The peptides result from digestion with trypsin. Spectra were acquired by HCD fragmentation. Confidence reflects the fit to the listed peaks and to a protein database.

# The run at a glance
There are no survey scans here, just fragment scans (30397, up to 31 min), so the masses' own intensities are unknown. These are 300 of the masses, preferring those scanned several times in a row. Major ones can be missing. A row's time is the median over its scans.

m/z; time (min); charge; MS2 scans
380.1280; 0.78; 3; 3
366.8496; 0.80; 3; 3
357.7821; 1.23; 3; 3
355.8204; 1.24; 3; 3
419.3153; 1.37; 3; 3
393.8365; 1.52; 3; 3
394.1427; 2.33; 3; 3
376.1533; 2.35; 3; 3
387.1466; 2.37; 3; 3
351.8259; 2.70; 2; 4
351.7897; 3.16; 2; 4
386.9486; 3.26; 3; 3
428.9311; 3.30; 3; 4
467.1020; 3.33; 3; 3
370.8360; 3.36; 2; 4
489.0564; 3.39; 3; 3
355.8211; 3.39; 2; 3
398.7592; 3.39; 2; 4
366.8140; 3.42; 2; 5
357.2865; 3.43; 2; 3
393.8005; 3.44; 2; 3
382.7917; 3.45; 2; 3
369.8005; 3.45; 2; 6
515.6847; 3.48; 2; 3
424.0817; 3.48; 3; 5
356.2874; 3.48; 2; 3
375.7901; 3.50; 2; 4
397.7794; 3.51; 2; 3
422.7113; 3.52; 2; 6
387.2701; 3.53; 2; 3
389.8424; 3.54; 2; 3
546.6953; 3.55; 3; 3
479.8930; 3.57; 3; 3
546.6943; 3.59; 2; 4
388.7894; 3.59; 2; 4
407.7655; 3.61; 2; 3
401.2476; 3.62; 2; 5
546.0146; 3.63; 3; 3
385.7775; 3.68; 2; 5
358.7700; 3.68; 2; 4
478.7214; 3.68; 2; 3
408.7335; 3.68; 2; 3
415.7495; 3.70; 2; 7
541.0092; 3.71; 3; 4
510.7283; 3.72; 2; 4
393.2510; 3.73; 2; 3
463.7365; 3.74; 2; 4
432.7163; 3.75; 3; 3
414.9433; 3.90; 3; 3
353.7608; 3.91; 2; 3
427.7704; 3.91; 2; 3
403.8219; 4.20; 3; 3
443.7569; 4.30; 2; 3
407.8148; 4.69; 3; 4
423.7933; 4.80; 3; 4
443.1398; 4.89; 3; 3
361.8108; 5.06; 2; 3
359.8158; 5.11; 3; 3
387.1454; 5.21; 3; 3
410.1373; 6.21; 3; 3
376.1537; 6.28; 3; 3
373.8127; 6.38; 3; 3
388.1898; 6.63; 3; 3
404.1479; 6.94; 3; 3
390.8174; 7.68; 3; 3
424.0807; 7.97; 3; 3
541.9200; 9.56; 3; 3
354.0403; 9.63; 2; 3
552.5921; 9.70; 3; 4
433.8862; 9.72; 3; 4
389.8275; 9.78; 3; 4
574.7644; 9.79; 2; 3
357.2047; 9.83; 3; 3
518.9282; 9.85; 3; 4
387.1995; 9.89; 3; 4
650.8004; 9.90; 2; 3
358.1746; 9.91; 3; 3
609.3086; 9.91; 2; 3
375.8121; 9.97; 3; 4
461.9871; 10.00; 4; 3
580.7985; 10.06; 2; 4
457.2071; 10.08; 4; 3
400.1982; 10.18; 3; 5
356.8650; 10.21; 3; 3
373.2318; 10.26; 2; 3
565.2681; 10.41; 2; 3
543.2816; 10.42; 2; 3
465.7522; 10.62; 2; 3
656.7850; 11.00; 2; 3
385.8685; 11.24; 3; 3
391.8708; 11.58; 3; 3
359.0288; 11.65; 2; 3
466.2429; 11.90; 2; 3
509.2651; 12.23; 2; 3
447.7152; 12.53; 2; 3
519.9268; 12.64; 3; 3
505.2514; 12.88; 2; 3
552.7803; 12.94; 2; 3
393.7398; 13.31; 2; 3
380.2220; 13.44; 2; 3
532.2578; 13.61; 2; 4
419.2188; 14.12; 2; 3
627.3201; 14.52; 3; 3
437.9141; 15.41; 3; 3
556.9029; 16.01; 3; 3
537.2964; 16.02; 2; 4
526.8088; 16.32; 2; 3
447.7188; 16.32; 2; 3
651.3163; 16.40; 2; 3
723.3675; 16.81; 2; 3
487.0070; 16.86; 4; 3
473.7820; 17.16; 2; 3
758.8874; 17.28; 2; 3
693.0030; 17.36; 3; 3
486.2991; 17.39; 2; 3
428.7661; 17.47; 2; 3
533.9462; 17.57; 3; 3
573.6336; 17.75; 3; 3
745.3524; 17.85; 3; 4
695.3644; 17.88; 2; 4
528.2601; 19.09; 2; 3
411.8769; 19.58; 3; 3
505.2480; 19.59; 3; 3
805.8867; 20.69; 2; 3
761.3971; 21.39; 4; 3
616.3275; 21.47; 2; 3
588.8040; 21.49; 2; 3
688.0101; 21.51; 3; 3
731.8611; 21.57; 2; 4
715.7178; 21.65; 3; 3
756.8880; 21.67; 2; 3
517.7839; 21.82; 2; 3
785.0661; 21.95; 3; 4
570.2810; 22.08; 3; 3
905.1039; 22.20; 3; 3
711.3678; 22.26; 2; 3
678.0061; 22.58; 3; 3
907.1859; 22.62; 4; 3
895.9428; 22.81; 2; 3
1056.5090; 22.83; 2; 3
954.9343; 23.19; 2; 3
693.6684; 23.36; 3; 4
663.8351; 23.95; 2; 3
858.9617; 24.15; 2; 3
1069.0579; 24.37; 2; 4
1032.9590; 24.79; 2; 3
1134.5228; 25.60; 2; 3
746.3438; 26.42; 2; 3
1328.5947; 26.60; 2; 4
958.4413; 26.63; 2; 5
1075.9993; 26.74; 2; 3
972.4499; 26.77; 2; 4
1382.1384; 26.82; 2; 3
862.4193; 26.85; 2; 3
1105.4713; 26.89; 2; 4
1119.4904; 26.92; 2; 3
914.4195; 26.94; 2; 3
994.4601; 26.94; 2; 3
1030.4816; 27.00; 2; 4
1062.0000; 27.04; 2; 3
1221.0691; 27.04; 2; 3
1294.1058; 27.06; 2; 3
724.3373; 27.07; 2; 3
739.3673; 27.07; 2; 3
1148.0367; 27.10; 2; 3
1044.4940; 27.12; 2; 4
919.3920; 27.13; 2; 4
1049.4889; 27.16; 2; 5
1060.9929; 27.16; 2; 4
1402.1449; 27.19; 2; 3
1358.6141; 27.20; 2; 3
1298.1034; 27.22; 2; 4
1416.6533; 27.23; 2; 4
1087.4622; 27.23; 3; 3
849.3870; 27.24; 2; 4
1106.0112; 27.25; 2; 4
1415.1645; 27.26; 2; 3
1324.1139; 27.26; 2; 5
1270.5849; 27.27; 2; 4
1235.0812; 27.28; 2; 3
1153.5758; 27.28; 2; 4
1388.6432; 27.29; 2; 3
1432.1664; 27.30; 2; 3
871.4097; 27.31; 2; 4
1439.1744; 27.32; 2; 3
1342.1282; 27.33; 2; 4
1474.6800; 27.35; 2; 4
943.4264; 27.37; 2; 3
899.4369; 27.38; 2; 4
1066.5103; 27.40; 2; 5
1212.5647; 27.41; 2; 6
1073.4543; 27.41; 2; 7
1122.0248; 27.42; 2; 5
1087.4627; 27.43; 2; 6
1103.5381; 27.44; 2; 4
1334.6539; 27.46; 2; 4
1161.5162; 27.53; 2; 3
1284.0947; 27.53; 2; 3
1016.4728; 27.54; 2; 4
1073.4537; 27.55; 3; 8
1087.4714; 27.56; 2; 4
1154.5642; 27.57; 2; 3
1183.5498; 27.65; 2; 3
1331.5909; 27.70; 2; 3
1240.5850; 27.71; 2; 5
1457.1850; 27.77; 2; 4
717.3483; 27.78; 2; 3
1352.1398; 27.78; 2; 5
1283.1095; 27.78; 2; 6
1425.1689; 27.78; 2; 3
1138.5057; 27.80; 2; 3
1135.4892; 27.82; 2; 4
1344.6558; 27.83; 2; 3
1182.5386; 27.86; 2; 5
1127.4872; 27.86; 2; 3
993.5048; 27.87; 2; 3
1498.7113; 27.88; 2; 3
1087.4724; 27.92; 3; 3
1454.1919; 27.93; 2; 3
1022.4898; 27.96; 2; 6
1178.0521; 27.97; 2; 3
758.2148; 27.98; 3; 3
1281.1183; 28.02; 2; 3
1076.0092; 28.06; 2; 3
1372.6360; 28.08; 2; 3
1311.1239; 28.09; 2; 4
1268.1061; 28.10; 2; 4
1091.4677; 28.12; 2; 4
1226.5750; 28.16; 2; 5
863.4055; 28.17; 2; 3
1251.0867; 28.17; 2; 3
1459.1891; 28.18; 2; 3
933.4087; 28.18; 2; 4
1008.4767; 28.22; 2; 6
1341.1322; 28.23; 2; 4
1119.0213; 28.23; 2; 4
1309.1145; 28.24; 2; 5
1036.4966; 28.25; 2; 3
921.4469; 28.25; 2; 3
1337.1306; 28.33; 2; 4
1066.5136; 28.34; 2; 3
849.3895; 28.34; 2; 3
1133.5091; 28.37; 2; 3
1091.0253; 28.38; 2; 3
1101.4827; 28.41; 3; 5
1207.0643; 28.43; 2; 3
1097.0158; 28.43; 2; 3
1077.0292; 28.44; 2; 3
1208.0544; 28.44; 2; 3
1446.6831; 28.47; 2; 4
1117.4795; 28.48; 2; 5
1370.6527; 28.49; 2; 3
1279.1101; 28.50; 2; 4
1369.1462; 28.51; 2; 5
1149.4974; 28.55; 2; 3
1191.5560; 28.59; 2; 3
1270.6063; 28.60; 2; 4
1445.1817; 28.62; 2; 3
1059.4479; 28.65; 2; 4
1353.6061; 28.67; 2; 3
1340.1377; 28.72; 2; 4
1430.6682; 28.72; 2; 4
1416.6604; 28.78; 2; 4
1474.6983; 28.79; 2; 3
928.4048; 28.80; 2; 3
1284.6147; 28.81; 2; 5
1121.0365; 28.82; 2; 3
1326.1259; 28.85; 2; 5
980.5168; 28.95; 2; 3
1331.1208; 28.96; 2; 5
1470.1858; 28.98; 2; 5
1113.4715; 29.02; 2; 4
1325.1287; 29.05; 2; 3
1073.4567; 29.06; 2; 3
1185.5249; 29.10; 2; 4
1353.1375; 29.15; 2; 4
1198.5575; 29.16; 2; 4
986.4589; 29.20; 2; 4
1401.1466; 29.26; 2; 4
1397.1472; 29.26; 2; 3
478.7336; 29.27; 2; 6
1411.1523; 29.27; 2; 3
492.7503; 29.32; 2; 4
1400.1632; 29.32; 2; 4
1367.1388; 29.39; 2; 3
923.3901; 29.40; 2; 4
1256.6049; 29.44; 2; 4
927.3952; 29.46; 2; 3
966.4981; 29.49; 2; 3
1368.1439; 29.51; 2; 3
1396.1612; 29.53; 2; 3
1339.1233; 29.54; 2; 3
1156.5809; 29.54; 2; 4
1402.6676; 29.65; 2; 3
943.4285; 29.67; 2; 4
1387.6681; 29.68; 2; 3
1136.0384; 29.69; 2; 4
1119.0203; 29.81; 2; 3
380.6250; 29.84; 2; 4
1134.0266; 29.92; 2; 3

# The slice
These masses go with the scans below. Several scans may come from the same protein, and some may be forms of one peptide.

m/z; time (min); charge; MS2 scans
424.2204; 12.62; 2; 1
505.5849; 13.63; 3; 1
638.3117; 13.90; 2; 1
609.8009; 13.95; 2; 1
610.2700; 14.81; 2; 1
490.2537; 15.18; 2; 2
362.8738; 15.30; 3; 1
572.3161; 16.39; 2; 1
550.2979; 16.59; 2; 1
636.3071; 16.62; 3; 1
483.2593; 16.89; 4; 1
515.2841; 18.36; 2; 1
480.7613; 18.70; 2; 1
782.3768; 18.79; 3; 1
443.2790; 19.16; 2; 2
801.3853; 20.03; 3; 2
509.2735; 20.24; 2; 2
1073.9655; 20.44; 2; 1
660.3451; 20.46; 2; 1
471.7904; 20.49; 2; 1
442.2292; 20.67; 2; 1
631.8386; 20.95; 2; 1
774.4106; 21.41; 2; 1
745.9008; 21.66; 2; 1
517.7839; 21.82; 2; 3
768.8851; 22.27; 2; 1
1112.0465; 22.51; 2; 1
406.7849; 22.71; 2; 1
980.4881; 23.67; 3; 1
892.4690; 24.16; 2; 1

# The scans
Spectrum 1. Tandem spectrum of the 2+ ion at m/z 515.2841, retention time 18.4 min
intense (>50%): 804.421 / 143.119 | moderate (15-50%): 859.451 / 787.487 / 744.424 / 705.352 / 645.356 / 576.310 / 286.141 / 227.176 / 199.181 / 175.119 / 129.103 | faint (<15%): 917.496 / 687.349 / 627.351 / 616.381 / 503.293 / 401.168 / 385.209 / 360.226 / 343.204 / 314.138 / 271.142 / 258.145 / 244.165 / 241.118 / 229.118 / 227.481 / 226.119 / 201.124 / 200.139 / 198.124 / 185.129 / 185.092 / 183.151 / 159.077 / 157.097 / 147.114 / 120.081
Peaks accounted for: 129.103 -> y1-H2O, 143.119 -> a1, 147.114 -> y1, 157.097 -> int GV, 201.124 -> int VE-CO, 229.118 -> int VE, 258.145 -> a2, 271.142 -> int GVN, 286.141 -> b2, 343.204 -> y3-NH3, 360.226 -> y3, 385.209 -> b3, 401.168 -> int DVEG, 627.351 -> y6-H2O, 645.356 -> y6, 744.424 -> y7, 859.451 -> y8
Leading candidate: [Carbamidomethyl]-IDVEGVNVK
How sure: very likely, 85%

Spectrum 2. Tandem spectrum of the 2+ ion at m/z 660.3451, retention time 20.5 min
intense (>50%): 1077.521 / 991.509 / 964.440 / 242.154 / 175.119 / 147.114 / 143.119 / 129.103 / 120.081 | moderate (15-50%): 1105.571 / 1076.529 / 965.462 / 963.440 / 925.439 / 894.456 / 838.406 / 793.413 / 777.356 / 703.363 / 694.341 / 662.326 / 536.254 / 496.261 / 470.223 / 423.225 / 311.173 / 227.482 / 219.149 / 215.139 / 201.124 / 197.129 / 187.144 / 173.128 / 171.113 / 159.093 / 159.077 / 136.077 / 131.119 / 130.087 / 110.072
Peaks accounted for: 120.081 -> immonium F, 129.103 -> y1-H2O, 130.087 -> y1-NH3, 147.114 -> y1, 187.144 -> a2, 197.129 -> b2-H2O, 215.139 -> b2, 311.173 -> b3-H2O, 423.225 -> y3, 470.223 -> int PTVD[Carbamidomethyl], 496.261 -> y8^2+, 694.341 -> y5, 793.413 -> y6, 894.456 -> y7, 991.509 -> y8, 1105.571 -> y9
Leading candidate: ITNPTVD[Carbamidomethyl]VFEK
How sure: likely, 70%

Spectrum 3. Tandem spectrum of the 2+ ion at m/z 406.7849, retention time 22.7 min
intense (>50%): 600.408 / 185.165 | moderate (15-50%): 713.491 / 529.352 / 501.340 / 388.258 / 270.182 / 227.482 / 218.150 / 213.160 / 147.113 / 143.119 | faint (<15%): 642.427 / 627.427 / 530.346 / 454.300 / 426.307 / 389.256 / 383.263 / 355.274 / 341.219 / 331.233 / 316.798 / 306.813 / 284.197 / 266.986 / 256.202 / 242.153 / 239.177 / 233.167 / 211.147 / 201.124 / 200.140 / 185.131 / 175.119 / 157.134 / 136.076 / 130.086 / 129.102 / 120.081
Peaks accounted for: 129.102 -> y1-H2O, 130.086 -> y1-NH3, 147.113 -> y1, 185.165 -> a2, 200.140 -> y2-H2O, 201.124 -> y2-NH3, 213.160 -> b2, 218.150 -> y2, 270.182 -> int VLG, 284.197 -> int LGL, 331.233 -> y3, 383.263 -> int LVLG, 388.258 -> y4, 501.340 -> y5, 600.408 -> y6, 713.491 -> y7
Leading candidate: VLVLGLAK
How sure: near certain, 99%

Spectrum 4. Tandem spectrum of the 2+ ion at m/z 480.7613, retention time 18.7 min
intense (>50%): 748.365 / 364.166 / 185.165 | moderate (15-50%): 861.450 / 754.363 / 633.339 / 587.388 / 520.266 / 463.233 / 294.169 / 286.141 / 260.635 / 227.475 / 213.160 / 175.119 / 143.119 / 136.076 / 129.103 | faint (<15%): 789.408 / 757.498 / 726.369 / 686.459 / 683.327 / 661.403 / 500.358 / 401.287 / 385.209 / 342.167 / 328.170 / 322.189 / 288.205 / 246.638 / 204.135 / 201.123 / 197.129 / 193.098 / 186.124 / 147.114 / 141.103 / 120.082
Peaks accounted for: 129.103 -> y1-H2O, 147.114 -> y1, 185.165 -> a2, 186.124 -> y2-H2O, 204.135 -> y2, 213.160 -> b2, 286.141 -> int LDG, 364.166 -> y3, 385.209 -> b4, 463.233 -> y4, 633.339 -> y6, 748.365 -> y7, 861.450 -> y8
Leading candidate: VLDGLVC[Carbamidomethyl]GK
How sure: near certain, 99%
Apparently also in the isolation window: RHPEYAVSVLLR, 3+, precursor 480.61. Ions: 175.119 -> y1, 288.205 -> y2, 294.169 -> b2, 401.287 -> y3, 500.358 -> y4, 520.266 -> b4, 587.388 -> y5, 683.327 -> b5, 686.459 -> y6, 754.363 -> b6, 757.498 -> y7

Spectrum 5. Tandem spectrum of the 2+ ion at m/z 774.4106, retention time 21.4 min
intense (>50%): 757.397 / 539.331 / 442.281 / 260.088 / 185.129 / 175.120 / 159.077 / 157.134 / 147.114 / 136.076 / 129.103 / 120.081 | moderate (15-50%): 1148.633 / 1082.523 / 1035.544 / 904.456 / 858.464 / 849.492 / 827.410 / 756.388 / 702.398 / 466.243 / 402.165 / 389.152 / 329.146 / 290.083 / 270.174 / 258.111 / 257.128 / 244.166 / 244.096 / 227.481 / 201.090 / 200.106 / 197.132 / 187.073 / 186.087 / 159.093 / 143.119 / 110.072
Peaks accounted for: 129.103 -> y1-H2O, 136.076 -> immonium Y, 147.114 -> y1, 201.090 -> b2, 329.146 -> b3, 849.492 -> y8, 1035.544 -> y9, 1148.633 -> y10
Leading candidate: AEQALE[Carbamidomethyl]NAGLLAYK
How sure: toss-up, 40%

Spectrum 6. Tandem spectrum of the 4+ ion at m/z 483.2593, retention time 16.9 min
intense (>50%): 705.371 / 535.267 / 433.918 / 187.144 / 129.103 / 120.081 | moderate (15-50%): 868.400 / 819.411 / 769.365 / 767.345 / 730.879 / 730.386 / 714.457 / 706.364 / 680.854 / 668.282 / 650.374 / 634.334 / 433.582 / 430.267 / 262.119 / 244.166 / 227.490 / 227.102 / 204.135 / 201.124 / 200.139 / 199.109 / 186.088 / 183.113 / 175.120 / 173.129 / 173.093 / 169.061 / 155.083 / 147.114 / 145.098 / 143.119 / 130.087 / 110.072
Peaks accounted for: 110.072 -> immonium H, 129.103 -> y1-H2O, 130.087 -> y1-NH3, 145.098 -> a2, 147.114 -> y1, 155.083 -> b2-H2O, 173.093 -> b2, 204.135 -> y2, 680.854 -> y12^2+, 730.386 -> y13^2+
Leading candidate: ATIGQVGNEQHELVHIGK
How sure: very likely, 90%

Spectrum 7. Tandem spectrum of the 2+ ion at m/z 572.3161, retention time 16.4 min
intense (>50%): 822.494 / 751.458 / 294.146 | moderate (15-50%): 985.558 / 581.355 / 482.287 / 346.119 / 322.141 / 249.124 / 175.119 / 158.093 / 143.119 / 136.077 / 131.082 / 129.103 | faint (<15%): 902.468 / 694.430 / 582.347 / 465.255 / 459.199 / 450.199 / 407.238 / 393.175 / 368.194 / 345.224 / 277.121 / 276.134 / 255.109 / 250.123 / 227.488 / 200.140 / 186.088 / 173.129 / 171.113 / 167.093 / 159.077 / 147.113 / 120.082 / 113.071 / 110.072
Peaks accounted for: 110.072 -> immonium H, 131.082 -> a1, 136.077 -> immonium Y, 143.119 -> int GL-CO, 158.093 -> y1-NH3, 159.077 -> b1, 171.113 -> int GL, 175.119 -> y1, 294.146 -> a2, 322.141 -> b2, 345.224 -> y3, 393.175 -> b3, 407.238 -> int GLVH, 450.199 -> b4, 465.255 -> y4-NH3, 482.287 -> y4, 581.355 -> y5, 694.430 -> y6, 751.458 -> y7, 822.494 -> y8, 985.558 -> y9
Leading candidate: [Carbamidomethyl]-TYAGLVHAVR
How sure: very likely, 85%

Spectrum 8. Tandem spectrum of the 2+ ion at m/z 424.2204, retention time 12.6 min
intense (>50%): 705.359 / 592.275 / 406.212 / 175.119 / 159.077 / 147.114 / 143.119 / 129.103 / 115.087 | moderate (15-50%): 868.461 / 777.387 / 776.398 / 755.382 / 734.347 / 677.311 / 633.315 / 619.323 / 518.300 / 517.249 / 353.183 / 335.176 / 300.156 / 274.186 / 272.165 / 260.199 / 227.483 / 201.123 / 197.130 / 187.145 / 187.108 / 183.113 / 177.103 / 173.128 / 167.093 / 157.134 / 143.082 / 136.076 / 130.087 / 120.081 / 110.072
Peaks accounted for: 115.087 -> a2, 129.103 -> y1-H2O, 130.087 -> y1-NH3, 143.082 -> b2, 147.114 -> y1, 335.176 -> y3, 353.183 -> y6^2+, 406.212 -> y4, 592.275 -> y5, 705.359 -> y6, 776.398 -> y7
Leading candidate: AALE[Carbamidomethyl]AGMK
How sure: very likely, 90%

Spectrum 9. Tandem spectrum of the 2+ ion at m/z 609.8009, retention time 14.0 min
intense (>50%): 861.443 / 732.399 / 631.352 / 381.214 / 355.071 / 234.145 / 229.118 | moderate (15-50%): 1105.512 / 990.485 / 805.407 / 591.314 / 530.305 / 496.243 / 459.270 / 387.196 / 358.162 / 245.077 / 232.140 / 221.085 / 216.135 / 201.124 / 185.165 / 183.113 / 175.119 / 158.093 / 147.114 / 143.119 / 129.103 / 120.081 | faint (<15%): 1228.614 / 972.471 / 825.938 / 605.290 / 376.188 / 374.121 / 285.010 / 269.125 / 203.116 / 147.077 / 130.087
Peaks accounted for: 158.093 -> y1-NH3, 175.119 -> y1, 201.124 -> a2, 229.118 -> b2, 232.140 -> y2, 245.077 -> int DE, 358.162 -> b3, 374.121 -> int DEE, 459.270 -> y4, 530.305 -> y5, 631.352 -> y6, 732.399 -> y7, 861.443 -> y8, 972.471 -> y9-H2O, 990.485 -> y9, 1105.512 -> y10
Leading candidate: LDEETTANIGR
How sure: near certain, 99%

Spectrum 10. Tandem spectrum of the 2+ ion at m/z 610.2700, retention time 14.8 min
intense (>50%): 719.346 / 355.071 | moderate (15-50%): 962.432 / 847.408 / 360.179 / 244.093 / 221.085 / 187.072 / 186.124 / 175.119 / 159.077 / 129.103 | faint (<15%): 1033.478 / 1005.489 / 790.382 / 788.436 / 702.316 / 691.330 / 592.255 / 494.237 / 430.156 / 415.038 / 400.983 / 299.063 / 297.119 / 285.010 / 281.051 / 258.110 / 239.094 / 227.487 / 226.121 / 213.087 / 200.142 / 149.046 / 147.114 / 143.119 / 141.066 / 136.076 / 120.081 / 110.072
Peaks accounted for: 120.081 -> immonium F, 159.077 -> a2, 175.119 -> y1, 187.072 -> b2, 226.121 -> int PQ, 244.093 -> int ADG, 258.110 -> b3, 360.179 -> y6^2+, 430.156 -> b5, 494.237 -> y4, 702.316 -> y6-NH3, 719.346 -> y6, 790.382 -> y7, 847.408 -> y8, 962.432 -> y9, 1033.478 -> y10
Leading candidate: DAADGAPQFGDR
How sure: near certain, 99%

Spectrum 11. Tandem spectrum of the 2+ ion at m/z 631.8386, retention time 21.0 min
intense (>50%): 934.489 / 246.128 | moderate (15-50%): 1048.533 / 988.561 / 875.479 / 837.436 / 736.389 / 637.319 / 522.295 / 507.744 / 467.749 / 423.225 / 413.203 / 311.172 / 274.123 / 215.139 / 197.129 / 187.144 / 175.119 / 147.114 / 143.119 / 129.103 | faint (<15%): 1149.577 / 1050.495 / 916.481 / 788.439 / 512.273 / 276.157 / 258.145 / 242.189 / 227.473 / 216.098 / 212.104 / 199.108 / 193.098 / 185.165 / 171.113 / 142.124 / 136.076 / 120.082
Peaks accounted for: 120.082 -> immonium F, 129.103 -> y1-H2O, 147.114 -> y1, 171.113 -> int PT-CO, 187.144 -> a2, 197.129 -> b2-H2O, 199.108 -> int PT, 212.104 -> int NP, 215.139 -> b2, 216.098 -> int TN, 258.145 -> y2-H2O, 276.157 -> y2, 311.172 -> b3-H2O, 413.203 -> int PTVD, 423.225 -> y3, 467.749 -> y8^2+, 512.273 -> int PTVDV, 522.295 -> y4, 637.319 -> y5, 736.389 -> y6, 837.436 -> y7, 916.481 -> y8-H2O, 934.489 -> y8, 1048.533 -> y9, 1149.577 -> y10
Leading candidate: ITNPTVDVFEK
How sure: near certain, 99%

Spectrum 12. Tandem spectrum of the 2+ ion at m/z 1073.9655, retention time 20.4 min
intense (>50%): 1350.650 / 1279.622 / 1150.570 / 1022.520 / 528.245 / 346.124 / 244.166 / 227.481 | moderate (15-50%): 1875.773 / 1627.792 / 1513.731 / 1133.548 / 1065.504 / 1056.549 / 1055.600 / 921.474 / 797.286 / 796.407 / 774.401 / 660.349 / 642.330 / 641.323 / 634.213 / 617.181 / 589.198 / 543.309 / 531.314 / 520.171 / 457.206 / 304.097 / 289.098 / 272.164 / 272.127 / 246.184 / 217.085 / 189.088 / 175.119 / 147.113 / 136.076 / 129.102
Peaks accounted for: none
Leading candidate: unknown

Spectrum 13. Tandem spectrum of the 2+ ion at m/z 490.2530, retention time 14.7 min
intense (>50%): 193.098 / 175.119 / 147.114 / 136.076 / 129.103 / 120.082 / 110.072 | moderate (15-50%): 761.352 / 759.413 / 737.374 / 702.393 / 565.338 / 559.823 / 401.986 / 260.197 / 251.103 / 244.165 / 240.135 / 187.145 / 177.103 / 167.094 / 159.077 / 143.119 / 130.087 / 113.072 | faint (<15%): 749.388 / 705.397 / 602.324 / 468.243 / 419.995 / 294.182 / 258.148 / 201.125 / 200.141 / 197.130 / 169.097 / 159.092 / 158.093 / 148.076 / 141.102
Peaks accounted for: 110.072 -> immonium H, 120.082 -> immonium F, 129.103 -> y1-H2O, 130.087 -> y1-NH3, 136.076 -> immonium Y, 147.114 -> y1, 159.077 -> int TG, 193.098 -> a1, 294.182 -> y2, 565.338 -> y5, 702.393 -> y6, 759.413 -> y7
Leading candidate: [Carbamidomethyl]-YGHTGLFK
How sure: very likely, 85%

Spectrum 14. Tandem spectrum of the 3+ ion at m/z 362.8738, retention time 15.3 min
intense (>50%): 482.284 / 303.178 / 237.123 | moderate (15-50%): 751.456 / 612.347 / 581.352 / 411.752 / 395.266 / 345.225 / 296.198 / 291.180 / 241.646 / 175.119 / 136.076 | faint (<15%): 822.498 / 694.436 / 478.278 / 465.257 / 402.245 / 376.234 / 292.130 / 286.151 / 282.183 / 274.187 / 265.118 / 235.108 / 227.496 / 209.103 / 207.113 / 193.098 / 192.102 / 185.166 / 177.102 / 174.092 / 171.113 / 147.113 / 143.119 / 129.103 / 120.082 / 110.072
Compared with scan 7, this peptide measures about 57.02 Da lighter. The peaks in common include that scan's y1, y3, y4, y5, y6, y7 and y8. Moved by the same mass: that scan's b2 to 265.118.
Peaks accounted for: 110.072 -> immonium H, 136.076 -> immonium Y, 143.119 -> int GL-CO, 171.113 -> int GL, 175.119 -> y1, 207.113 -> int YA-CO, 209.103 -> int HA, 235.108 -> int YA, 237.123 -> a2, 241.646 -> y4^2+, 265.118 -> b2, 274.187 -> y2, 291.180 -> y5^2+, 292.130 -> int YAG, 345.225 -> y3, 376.234 -> y7^2+, 411.752 -> y8^2+, 465.257 -> y4-NH3, 482.284 -> y4, 581.352 -> y5, 694.436 -> y6, 751.456 -> y7, 822.498 -> y8
Leading candidate: TYAGLVHAVR
How sure: near certain, 99%

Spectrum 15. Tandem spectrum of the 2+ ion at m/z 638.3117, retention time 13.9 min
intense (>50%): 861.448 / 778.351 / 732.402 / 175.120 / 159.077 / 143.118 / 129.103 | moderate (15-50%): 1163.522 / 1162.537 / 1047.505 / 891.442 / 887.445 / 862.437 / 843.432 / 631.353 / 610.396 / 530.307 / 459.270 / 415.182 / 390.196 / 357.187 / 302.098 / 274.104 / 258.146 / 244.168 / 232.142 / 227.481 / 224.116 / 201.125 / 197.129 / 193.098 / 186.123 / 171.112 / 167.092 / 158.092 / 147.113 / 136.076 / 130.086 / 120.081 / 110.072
Against scan 9, the neutral mass is about 57.02 Da heavier. The peaks in common include that scan's y1, y2, y4, y5, y6, y7 and y8. Shifted by that mass: scan 9's b3 to 415.182, y9 to 1047.505, y10 to 1162.537.
Peaks accounted for: 158.092 -> y1-NH3, 175.120 -> y1, 201.125 -> a2, 232.142 -> y2, 415.182 -> b3, 459.270 -> y4, 530.307 -> y5, 631.353 -> y6, 732.402 -> y7, 843.432 -> y8-H2O, 861.448 -> y8, 1047.505 -> y9, 1162.537 -> y10
Leading candidate: LDE[Carbamidomethyl]ETTANIGR
How sure: likely, 70%
Other candidates: [Carbamidomethyl]-LDEETTANIGR [long shot, 10%]; LD[Carbamidomethyl]EETTANIGR [long shot, 10%]
The site of the modification is ambiguous.

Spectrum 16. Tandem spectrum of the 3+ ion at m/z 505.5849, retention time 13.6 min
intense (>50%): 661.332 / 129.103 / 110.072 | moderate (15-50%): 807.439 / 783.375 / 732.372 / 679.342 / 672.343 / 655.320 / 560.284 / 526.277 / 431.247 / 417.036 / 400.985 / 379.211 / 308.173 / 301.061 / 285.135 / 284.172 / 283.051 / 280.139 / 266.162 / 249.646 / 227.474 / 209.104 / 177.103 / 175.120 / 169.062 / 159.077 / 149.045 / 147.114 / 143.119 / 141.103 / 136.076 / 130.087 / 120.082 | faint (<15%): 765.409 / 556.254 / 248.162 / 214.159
Peaks accounted for: 110.072 -> immonium H, 120.082 -> immonium F, 129.103 -> y1-H2O, 130.087 -> y1-NH3, 143.119 -> a2, 147.114 -> y1, 209.104 -> int AH, 266.162 -> y2-H2O, 280.139 -> int AHA, 284.172 -> y2, 285.135 -> int FH, 308.173 -> b3, 379.211 -> b4, 431.247 -> y3, 526.277 -> b5, 560.284 -> y4, 655.320 -> b6, 661.332 -> y5, 732.372 -> y6, 783.375 -> b7
Leading candidate: VAHAFEQATEFHK
How sure: near certain, 99%

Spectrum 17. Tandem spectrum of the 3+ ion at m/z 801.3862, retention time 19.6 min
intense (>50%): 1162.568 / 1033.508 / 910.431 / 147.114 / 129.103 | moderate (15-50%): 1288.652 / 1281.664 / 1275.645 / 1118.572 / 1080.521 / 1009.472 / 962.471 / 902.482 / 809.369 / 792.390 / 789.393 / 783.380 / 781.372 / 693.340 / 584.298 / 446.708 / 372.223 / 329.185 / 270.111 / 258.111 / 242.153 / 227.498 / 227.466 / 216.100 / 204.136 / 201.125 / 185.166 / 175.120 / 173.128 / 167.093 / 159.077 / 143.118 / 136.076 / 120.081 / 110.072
Peaks accounted for: 110.072 -> immonium H, 120.081 -> immonium F, 129.103 -> y1-H2O, 136.076 -> immonium Y, 147.114 -> y1, 329.185 -> y3-H2O, 446.708 -> b7-H2O^2+, 781.372 -> y7, 809.369 -> b6, 910.431 -> b7, 1009.472 -> y9, 1080.521 -> y10
Leading candidate: HH[Carbamidomethyl]NTYVTNLNAAVEGTEFAEK
How sure: long shot, 15%
Other candidates: H[Carbamidomethyl]HNTYVTNLNAAVEGTEFAEK [long shot, 15%]; [Carbamidomethyl]-HHNTYVTNLNAAVEGTEFAEK [long shot, 5%]
The site of the modification is ambiguous.

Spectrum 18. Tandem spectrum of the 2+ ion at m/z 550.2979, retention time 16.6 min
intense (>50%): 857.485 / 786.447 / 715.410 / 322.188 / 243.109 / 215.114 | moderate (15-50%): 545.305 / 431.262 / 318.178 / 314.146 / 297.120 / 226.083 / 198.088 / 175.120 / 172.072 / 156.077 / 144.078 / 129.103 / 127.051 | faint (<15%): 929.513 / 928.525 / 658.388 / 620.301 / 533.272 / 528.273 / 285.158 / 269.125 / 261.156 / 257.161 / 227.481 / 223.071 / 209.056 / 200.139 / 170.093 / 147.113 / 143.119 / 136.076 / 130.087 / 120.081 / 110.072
Peaks accounted for: 129.103 -> y1-H2O, 130.087 -> y1-NH3, 144.078 -> a1, 147.113 -> y1, 172.072 -> b1, 215.114 -> a2, 226.083 -> b2-NH3, 243.109 -> b2, 261.156 -> y3, 285.158 -> int GLN, 297.120 -> b3-NH3, 314.146 -> b3, 318.178 -> y4, 431.262 -> y5, 528.273 -> y6-NH3, 545.305 -> y6, 658.388 -> y7, 715.410 -> y8, 786.447 -> y9, 857.485 -> y10, 928.525 -> y11
Leading candidate: [Carbamidomethyl]-NAAAGLNLGGGK
How sure: likely, 80%

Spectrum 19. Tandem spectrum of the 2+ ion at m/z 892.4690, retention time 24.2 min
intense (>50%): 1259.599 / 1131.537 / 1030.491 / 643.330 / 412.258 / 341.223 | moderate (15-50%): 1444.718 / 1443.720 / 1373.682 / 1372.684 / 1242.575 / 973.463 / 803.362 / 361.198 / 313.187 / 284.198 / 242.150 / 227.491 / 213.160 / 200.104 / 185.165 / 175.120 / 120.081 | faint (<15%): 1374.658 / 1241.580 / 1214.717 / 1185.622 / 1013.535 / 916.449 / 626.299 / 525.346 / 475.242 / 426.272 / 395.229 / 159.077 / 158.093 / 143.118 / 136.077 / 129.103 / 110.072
Peaks accounted for: 158.093 -> y1-NH3, 159.077 -> int TG, 175.120 -> y1, 185.165 -> a2, 200.104 -> int QA, 213.160 -> b2, 242.150 -> int LQ, 313.187 -> int LQA, 341.223 -> b3, 361.198 -> y2, 395.229 -> b4-NH3, 412.258 -> b4, 426.272 -> int LQAL, 475.242 -> y3, 525.346 -> b5, 643.330 -> y5, 803.362 -> y6, 916.449 -> y7, 973.463 -> y8, 1030.491 -> y9, 1131.537 -> y10, 1241.580 -> y11-H2O, 1242.575 -> y11-NH3, 1259.599 -> y11, 1372.684 -> y12, 1373.682 -> y12 M+1, 1443.720 -> y13, 1444.718 -> y13 M+1
Leading candidate: VLQALQTGGLC[Carbamidomethyl]PANWR
How sure: near certain, 99%

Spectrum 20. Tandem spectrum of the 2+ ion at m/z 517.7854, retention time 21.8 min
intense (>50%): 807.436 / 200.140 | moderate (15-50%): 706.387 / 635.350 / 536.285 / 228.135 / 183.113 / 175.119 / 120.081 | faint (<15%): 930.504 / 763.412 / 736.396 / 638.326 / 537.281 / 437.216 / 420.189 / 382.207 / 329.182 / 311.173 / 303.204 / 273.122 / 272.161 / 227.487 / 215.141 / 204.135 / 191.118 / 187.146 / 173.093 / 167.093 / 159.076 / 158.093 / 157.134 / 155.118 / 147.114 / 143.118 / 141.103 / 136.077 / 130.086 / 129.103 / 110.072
Peaks accounted for: 120.081 -> immonium F, 158.093 -> y1-NH3, 173.093 -> int TA, 175.119 -> y1, 187.146 -> int IT-CO, 200.140 -> a2, 215.141 -> int IT, 228.135 -> b2, 272.161 -> int TAV, 273.122 -> y2-NH3, 311.173 -> b3-H2O, 329.182 -> b3, 382.207 -> b4-H2O, 420.189 -> y3-NH3, 437.216 -> y3, 536.285 -> y4, 635.350 -> y5, 706.387 -> y6, 807.436 -> y7
Leading candidate: NITAVVFDR
How sure: near certain, 99%

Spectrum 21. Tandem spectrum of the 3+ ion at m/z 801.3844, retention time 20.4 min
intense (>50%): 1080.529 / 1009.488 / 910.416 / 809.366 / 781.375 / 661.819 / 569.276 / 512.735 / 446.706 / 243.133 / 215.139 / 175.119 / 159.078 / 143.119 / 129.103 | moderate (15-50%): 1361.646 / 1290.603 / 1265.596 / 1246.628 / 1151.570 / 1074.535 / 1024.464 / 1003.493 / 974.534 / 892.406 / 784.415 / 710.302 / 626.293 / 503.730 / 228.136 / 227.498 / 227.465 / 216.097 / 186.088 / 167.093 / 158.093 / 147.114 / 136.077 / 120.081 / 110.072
Peaks accounted for: 110.072 -> immonium H, 120.081 -> immonium F, 129.103 -> y1-H2O, 136.077 -> immonium Y, 147.114 -> y1, 158.093 -> int NA-CO, 159.078 -> int GT, 186.088 -> int NA, 216.097 -> int NT, 228.136 -> int NL, 446.706 -> b7-H2O^2+, 503.730 -> b8-H2O^2+, 512.735 -> b8^2+, 569.276 -> b9^2+, 626.293 -> b10^2+, 661.819 -> b11^2+, 710.302 -> b5, 781.375 -> y7, 809.366 -> b6, 892.406 -> b7-H2O, 910.416 -> b7, 1009.488 -> y9, 1024.464 -> b8, 1080.529 -> y10, 1151.570 -> y11, 1265.596 -> y12, 1361.646 -> y13-NH3
Leading candidate: HH[Carbamidomethyl]NTYVTNLNAAVEGTEFAEK
How sure: long shot, 30%
Other candidates: H[Carbamidomethyl]HNTYVTNLNAAVEGTEFAEK [long shot, 30%]; [Carbamidomethyl]-HHNTYVTNLNAAVEGTEFAEK [long shot, 10%]
The site of the modification is ambiguous.

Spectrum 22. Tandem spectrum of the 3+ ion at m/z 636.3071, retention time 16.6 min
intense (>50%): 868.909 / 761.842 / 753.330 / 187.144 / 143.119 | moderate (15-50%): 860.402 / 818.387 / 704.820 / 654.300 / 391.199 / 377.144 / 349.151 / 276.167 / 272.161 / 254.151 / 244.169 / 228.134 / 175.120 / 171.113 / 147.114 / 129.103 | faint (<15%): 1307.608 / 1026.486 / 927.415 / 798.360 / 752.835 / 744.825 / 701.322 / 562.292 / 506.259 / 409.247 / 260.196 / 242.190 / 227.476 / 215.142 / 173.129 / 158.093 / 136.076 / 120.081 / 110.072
Peaks accounted for: 110.072 -> immonium H, 136.076 -> immonium Y, 143.119 -> a2, 158.093 -> y1-NH3, 171.113 -> b2, 175.120 -> y1, 228.134 -> int IN, 244.169 -> a3, 254.151 -> b3-H2O, 272.161 -> b3, 276.167 -> y2, 506.259 -> y4, 654.300 -> y10^2+, 704.820 -> y11^2+, 752.835 -> y12-H2O^2+, 753.330 -> y12-NH3^2+, 761.842 -> y12^2+, 798.360 -> y6, 818.387 -> y13^2+, 860.402 -> y14-NH3^2+, 868.909 -> y14^2+, 927.415 -> y7, 1026.486 -> y8, 1307.608 -> y10
Leading candidate: GITINTSH[Carbamidomethyl]VEYETETR
How sure: likely, 70%

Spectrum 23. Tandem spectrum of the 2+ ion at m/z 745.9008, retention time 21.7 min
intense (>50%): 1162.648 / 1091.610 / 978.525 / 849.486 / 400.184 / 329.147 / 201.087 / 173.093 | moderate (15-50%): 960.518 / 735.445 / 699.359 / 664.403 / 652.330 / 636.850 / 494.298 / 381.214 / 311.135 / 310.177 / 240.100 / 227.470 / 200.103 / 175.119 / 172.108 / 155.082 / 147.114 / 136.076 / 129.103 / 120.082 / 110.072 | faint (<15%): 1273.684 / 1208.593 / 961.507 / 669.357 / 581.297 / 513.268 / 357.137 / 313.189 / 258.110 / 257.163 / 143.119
Peaks accounted for: 129.103 -> y1-H2O, 136.076 -> immonium Y, 147.114 -> y1, 172.108 -> int QA-CO, 173.093 -> a2, 200.103 -> int QA, 201.087 -> b2, 240.100 -> int EQ-H2O, 258.110 -> int EQ, 310.177 -> y2, 311.135 -> b3-H2O, 313.189 -> int QAL, 329.147 -> b3, 381.214 -> y3, 400.184 -> b4, 494.298 -> y4, 513.268 -> b5, 636.850 -> y12-H2O^2+, 664.403 -> y6, 735.445 -> y7, 849.486 -> y8, 960.518 -> y9-H2O, 961.507 -> y9-NH3, 978.525 -> y9, 1091.610 -> y10, 1162.648 -> y11, 1273.684 -> y12-NH3
Leading candidate: AEQALENAGLLAYK
How sure: near certain, 99%

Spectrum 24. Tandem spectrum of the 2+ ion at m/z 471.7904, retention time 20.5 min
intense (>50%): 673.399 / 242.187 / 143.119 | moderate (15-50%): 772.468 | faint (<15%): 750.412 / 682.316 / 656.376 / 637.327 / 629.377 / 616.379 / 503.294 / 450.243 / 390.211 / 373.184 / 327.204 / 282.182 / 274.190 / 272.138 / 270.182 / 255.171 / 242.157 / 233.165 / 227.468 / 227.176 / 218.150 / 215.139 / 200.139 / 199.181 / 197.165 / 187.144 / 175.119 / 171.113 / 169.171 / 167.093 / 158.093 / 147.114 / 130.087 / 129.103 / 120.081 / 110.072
Peaks accounted for: 143.119 -> a1, 158.093 -> y1-NH3, 171.113 -> b1, 175.119 -> y1, 187.144 -> int IT-CO, 199.181 -> int II-CO, 215.139 -> int IT, 227.176 -> int II, 242.187 -> a2, 270.182 -> b2, 272.138 -> y2-NH3, 327.204 -> b3, 373.184 -> y3-NH3, 390.211 -> y3, 503.294 -> y4, 616.379 -> y5, 656.376 -> y6-NH3, 673.399 -> y6, 772.468 -> y7
Leading candidate: [Carbamidomethyl]-LVGIITNR
How sure: very likely, 85%

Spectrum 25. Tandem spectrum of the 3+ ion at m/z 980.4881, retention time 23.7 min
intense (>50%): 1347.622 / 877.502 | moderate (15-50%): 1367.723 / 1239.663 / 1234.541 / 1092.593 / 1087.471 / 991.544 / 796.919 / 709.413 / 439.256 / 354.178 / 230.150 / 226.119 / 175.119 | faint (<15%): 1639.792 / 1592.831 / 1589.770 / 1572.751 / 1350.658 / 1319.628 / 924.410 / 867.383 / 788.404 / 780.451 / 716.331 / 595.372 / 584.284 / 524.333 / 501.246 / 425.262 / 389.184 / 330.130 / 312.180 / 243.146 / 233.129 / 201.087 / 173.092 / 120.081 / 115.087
Peaks accounted for: 120.081 -> immonium F, 173.092 -> a2, 175.119 -> y1, 201.087 -> b2, 226.119 -> int PQ, 312.180 -> y2, 330.130 -> b3, 354.178 -> int PQQ, 425.262 -> y3, 439.256 -> y8^2+, 501.246 -> int PQQF, 524.333 -> y4, 595.372 -> y5, 709.413 -> y6, 780.451 -> y7, 788.404 -> y14-NH3^2+, 796.919 -> y14^2+, 867.383 -> b8, 877.502 -> y8, 924.410 -> b9, 991.544 -> y9, 1087.471 -> b10, 1092.593 -> y10, 1234.541 -> b11, 1239.663 -> y11, 1319.628 -> a12, 1347.622 -> b12, 1367.723 -> y12, 1572.751 -> b14, 1592.831 -> y14
Leading candidate: AEELSAEHGYFLPQQFTNPANAVIHR
How sure: near certain, 99%

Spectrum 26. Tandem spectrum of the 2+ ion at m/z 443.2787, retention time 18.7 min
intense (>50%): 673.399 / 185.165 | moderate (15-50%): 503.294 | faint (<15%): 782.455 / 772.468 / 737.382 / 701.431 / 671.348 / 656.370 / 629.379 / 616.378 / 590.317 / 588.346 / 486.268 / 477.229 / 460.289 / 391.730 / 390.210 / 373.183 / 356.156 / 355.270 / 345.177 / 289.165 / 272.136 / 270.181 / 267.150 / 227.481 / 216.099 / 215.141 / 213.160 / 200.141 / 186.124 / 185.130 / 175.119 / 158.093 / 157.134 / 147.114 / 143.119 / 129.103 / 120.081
Against scan 24, the neutral mass is about 57.02 Da lighter. Recurring here: scan 24's y1, y3, y4, y5, y6 and y7. Shifted by that mass: scan 24's b2 to 213.160, b3 to 270.181.
Peaks accounted for: 158.093 -> y1-NH3, 175.119 -> y1, 185.165 -> a2, 213.160 -> b2, 215.141 -> int IT, 216.099 -> int TN, 270.181 -> b3, 272.136 -> y2-NH3, 289.165 -> y2, 373.183 -> y3-NH3, 390.210 -> y3, 486.268 -> y4-NH3, 503.294 -> y4, 616.378 -> y5, 656.370 -> y6-NH3, 673.399 -> y6, 772.468 -> y7
Leading candidate: LVGIITNR
How sure: near certain, 99%

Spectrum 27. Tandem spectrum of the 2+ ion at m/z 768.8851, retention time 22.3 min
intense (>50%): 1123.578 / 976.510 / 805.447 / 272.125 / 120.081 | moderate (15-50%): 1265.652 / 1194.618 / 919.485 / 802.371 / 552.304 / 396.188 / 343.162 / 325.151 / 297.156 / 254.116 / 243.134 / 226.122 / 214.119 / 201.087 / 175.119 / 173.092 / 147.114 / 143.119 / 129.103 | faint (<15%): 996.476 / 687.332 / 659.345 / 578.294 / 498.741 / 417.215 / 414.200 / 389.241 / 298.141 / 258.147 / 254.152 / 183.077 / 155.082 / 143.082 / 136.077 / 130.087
Peaks accounted for: 120.081 -> immonium F, 129.103 -> y1-H2O, 130.087 -> y1-NH3, 136.077 -> immonium Y, 143.082 -> int AA, 147.114 -> y1, 155.082 -> int PG, 173.092 -> a2, 183.077 -> b2-H2O, 201.087 -> b2, 214.119 -> int AAA, 243.134 -> int LE, 254.116 -> b3-H2O, 254.152 -> int PGV, 258.147 -> y2-H2O, 272.125 -> b3, 325.151 -> b4-H2O, 343.162 -> b4, 389.241 -> y3, 396.188 -> b5-H2O, 414.200 -> b5, 417.215 -> int PGVY, 552.304 -> y4, 659.345 -> int PGVYLE, 805.447 -> y7, 919.485 -> y8, 976.510 -> y9, 1123.578 -> y10, 1194.618 -> y11, 1265.652 -> y12
Leading candidate: EAAAAFGNPGVYLEK
How sure: near certain, 99%

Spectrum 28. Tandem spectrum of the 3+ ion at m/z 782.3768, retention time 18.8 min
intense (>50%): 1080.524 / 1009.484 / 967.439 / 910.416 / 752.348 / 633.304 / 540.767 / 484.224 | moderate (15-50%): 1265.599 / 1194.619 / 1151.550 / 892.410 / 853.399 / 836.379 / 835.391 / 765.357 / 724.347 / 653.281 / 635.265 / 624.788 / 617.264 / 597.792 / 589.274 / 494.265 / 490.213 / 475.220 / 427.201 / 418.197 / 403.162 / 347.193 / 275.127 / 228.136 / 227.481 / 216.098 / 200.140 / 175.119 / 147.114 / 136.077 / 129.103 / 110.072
Peaks accounted for: 110.072 -> immonium H, 129.103 -> y1-H2O, 136.077 -> immonium Y, 147.114 -> y1, 200.140 -> int NL-CO, 216.098 -> int NT, 228.136 -> int NL, 275.127 -> b2, 347.193 -> y3, 418.197 -> b7-H2O^2+, 427.201 -> b7^2+, 475.220 -> b8-H2O^2+, 484.224 -> b8^2+, 490.213 -> b4, 494.265 -> y4, 540.767 -> b9^2+, 589.274 -> b10-NH3^2+, 597.792 -> b10^2+, 624.788 -> b11-NH3^2+, 633.304 -> b11^2+, 635.265 -> b5-H2O, 653.281 -> b5, 724.347 -> y6, 752.348 -> b6, 835.391 -> b7-H2O, 836.379 -> b7-NH3, 853.399 -> b7, 892.410 -> y8-H2O, 910.416 -> y8, 967.439 -> b8, 1009.484 -> y9, 1080.524 -> b9, 1151.550 -> y11, 1265.599 -> b11
Leading candidate: HHNTYVTNLNAAVEGTEFAEK
How sure: near certain, 99%

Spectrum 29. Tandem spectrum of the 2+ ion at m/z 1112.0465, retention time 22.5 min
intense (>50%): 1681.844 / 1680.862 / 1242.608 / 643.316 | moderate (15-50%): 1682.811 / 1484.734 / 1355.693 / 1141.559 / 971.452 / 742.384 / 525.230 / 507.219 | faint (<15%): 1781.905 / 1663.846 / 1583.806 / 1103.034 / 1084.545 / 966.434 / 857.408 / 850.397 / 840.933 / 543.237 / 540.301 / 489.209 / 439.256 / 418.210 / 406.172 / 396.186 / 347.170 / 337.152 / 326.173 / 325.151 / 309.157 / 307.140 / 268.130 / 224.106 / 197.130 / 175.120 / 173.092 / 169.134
Peaks accounted for: 169.134 -> int PV-CO, 173.092 -> a2, 175.120 -> y1, 197.130 -> int PV, 326.173 -> int PVE, 337.152 -> b4-H2O, 347.170 -> y3, 418.210 -> y4, 439.256 -> int PVEI, 525.230 -> b6-H2O, 540.301 -> int PVEIT, 543.237 -> b6, 643.316 -> y6, 742.384 -> y7, 840.933 -> y16^2+, 850.397 -> b9-H2O, 857.408 -> y8, 971.452 -> y9, 1084.545 -> y10, 1103.034 -> prec-H2O^2+, 1141.559 -> y11, 1242.608 -> y12, 1355.693 -> y13, 1484.734 -> y14, 1583.806 -> y15, 1663.846 -> y16-NH3, 1680.862 -> y16, 1781.905 -> y17
Leading candidate: EAGPSTPVEITGLNDVPQAGDR
How sure: near certain, 99%

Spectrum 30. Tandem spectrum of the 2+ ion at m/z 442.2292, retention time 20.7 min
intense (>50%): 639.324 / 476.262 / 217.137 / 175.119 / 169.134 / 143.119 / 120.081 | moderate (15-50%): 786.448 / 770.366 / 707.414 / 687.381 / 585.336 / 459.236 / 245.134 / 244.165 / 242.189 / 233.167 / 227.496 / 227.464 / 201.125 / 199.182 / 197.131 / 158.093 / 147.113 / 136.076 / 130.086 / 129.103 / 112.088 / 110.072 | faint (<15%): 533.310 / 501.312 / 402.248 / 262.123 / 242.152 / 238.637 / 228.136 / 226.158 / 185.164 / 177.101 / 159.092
Peaks accounted for: 112.088 -> immonium R-NH3, 120.081 -> immonium F, 136.076 -> immonium Y, 158.093 -> y1-NH3, 175.119 -> y1, 217.137 -> a2, 238.637 -> y4^2+, 245.134 -> b2, 459.236 -> y4-NH3, 476.262 -> y4, 639.324 -> y5, 770.366 -> y6
Leading candidate: LMYPGFR
How sure: very likely, 95%

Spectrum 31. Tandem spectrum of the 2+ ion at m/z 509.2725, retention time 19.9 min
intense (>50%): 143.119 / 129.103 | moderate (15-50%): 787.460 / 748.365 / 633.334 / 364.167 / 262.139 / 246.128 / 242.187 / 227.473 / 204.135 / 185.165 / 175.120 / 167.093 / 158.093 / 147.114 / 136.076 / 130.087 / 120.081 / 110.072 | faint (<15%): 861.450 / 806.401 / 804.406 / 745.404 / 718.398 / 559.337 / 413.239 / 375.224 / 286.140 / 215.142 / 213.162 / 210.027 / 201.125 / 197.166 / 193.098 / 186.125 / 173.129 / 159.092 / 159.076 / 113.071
Relative to scan 4, this peptide measures about 57.02 Da heavier. Shared peaks include scan 4's y1, y2, y3, y6, y7 and y8.
Peaks accounted for: 129.103 -> a1, 130.087 -> y1-NH3, 147.114 -> y1, 186.125 -> y2-H2O, 204.135 -> y2, 242.187 -> a2, 286.140 -> int LDG, 364.167 -> y3, 633.334 -> y6, 748.365 -> y7, 861.450 -> y8
Leading candidate: [Carbamidomethyl]-VLDGLVC[Carbamidomethyl]GK
How sure: very likely, 90%

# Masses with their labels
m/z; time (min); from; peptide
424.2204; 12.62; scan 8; AALE[Carbamidomethyl]AGMK
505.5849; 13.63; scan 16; VAHAFEQATEFHK
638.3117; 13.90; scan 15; LDE[Carbamidomethyl]ETTANIGR (site uncertain)
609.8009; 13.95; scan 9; LDEETTANIGR
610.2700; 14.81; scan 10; DAADGAPQFGDR
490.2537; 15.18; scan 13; [Carbamidomethyl]-YGHTGLFK
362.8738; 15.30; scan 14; TYAGLVHAVR
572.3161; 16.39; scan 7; [Carbamidomethyl]-TYAGLVHAVR
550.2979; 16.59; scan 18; [Carbamidomethyl]-NAAAGLNLGGGK (uncertain)
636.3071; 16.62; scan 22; GITINTSH[Carbamidomethyl]VEYETETR (uncertain)
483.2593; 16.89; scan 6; ATIGQVGNEQHELVHIGK
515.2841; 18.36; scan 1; [Carbamidomethyl]-IDVEGVNVK
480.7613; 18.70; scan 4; VLDGLVC[Carbamidomethyl]GK
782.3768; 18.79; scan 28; HHNTYVTNLNAAVEGTEFAEK
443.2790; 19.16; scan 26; LVGIITNR
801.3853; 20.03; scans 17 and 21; HH[Carbamidomethyl]NTYVTNLNAAVEGTEFAEK (only a guess)
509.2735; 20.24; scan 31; [Carbamidomethyl]-VLDGLVC[Carbamidomethyl]GK
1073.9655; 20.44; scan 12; not assigned
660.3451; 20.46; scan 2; ITNPTVD[Carbamidomethyl]VFEK (uncertain)
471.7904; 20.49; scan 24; [Carbamidomethyl]-LVGIITNR
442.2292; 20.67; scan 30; LMYPGFR
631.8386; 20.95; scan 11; ITNPTVDVFEK
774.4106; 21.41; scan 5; AEQALE[Carbamidomethyl]NAGLLAYK (only a guess)
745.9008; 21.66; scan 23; AEQALENAGLLAYK
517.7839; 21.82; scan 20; NITAVVFDR
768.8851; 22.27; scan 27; EAAAAFGNPGVYLEK
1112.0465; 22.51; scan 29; EAGPSTPVEITGLNDVPQAGDR
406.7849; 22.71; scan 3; VLVLGLAK
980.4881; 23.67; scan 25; AEELSAEHGYFLPQQFTNPANAVIHR
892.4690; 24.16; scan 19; VLQALQTGGLC[Carbamidomethyl]PANWR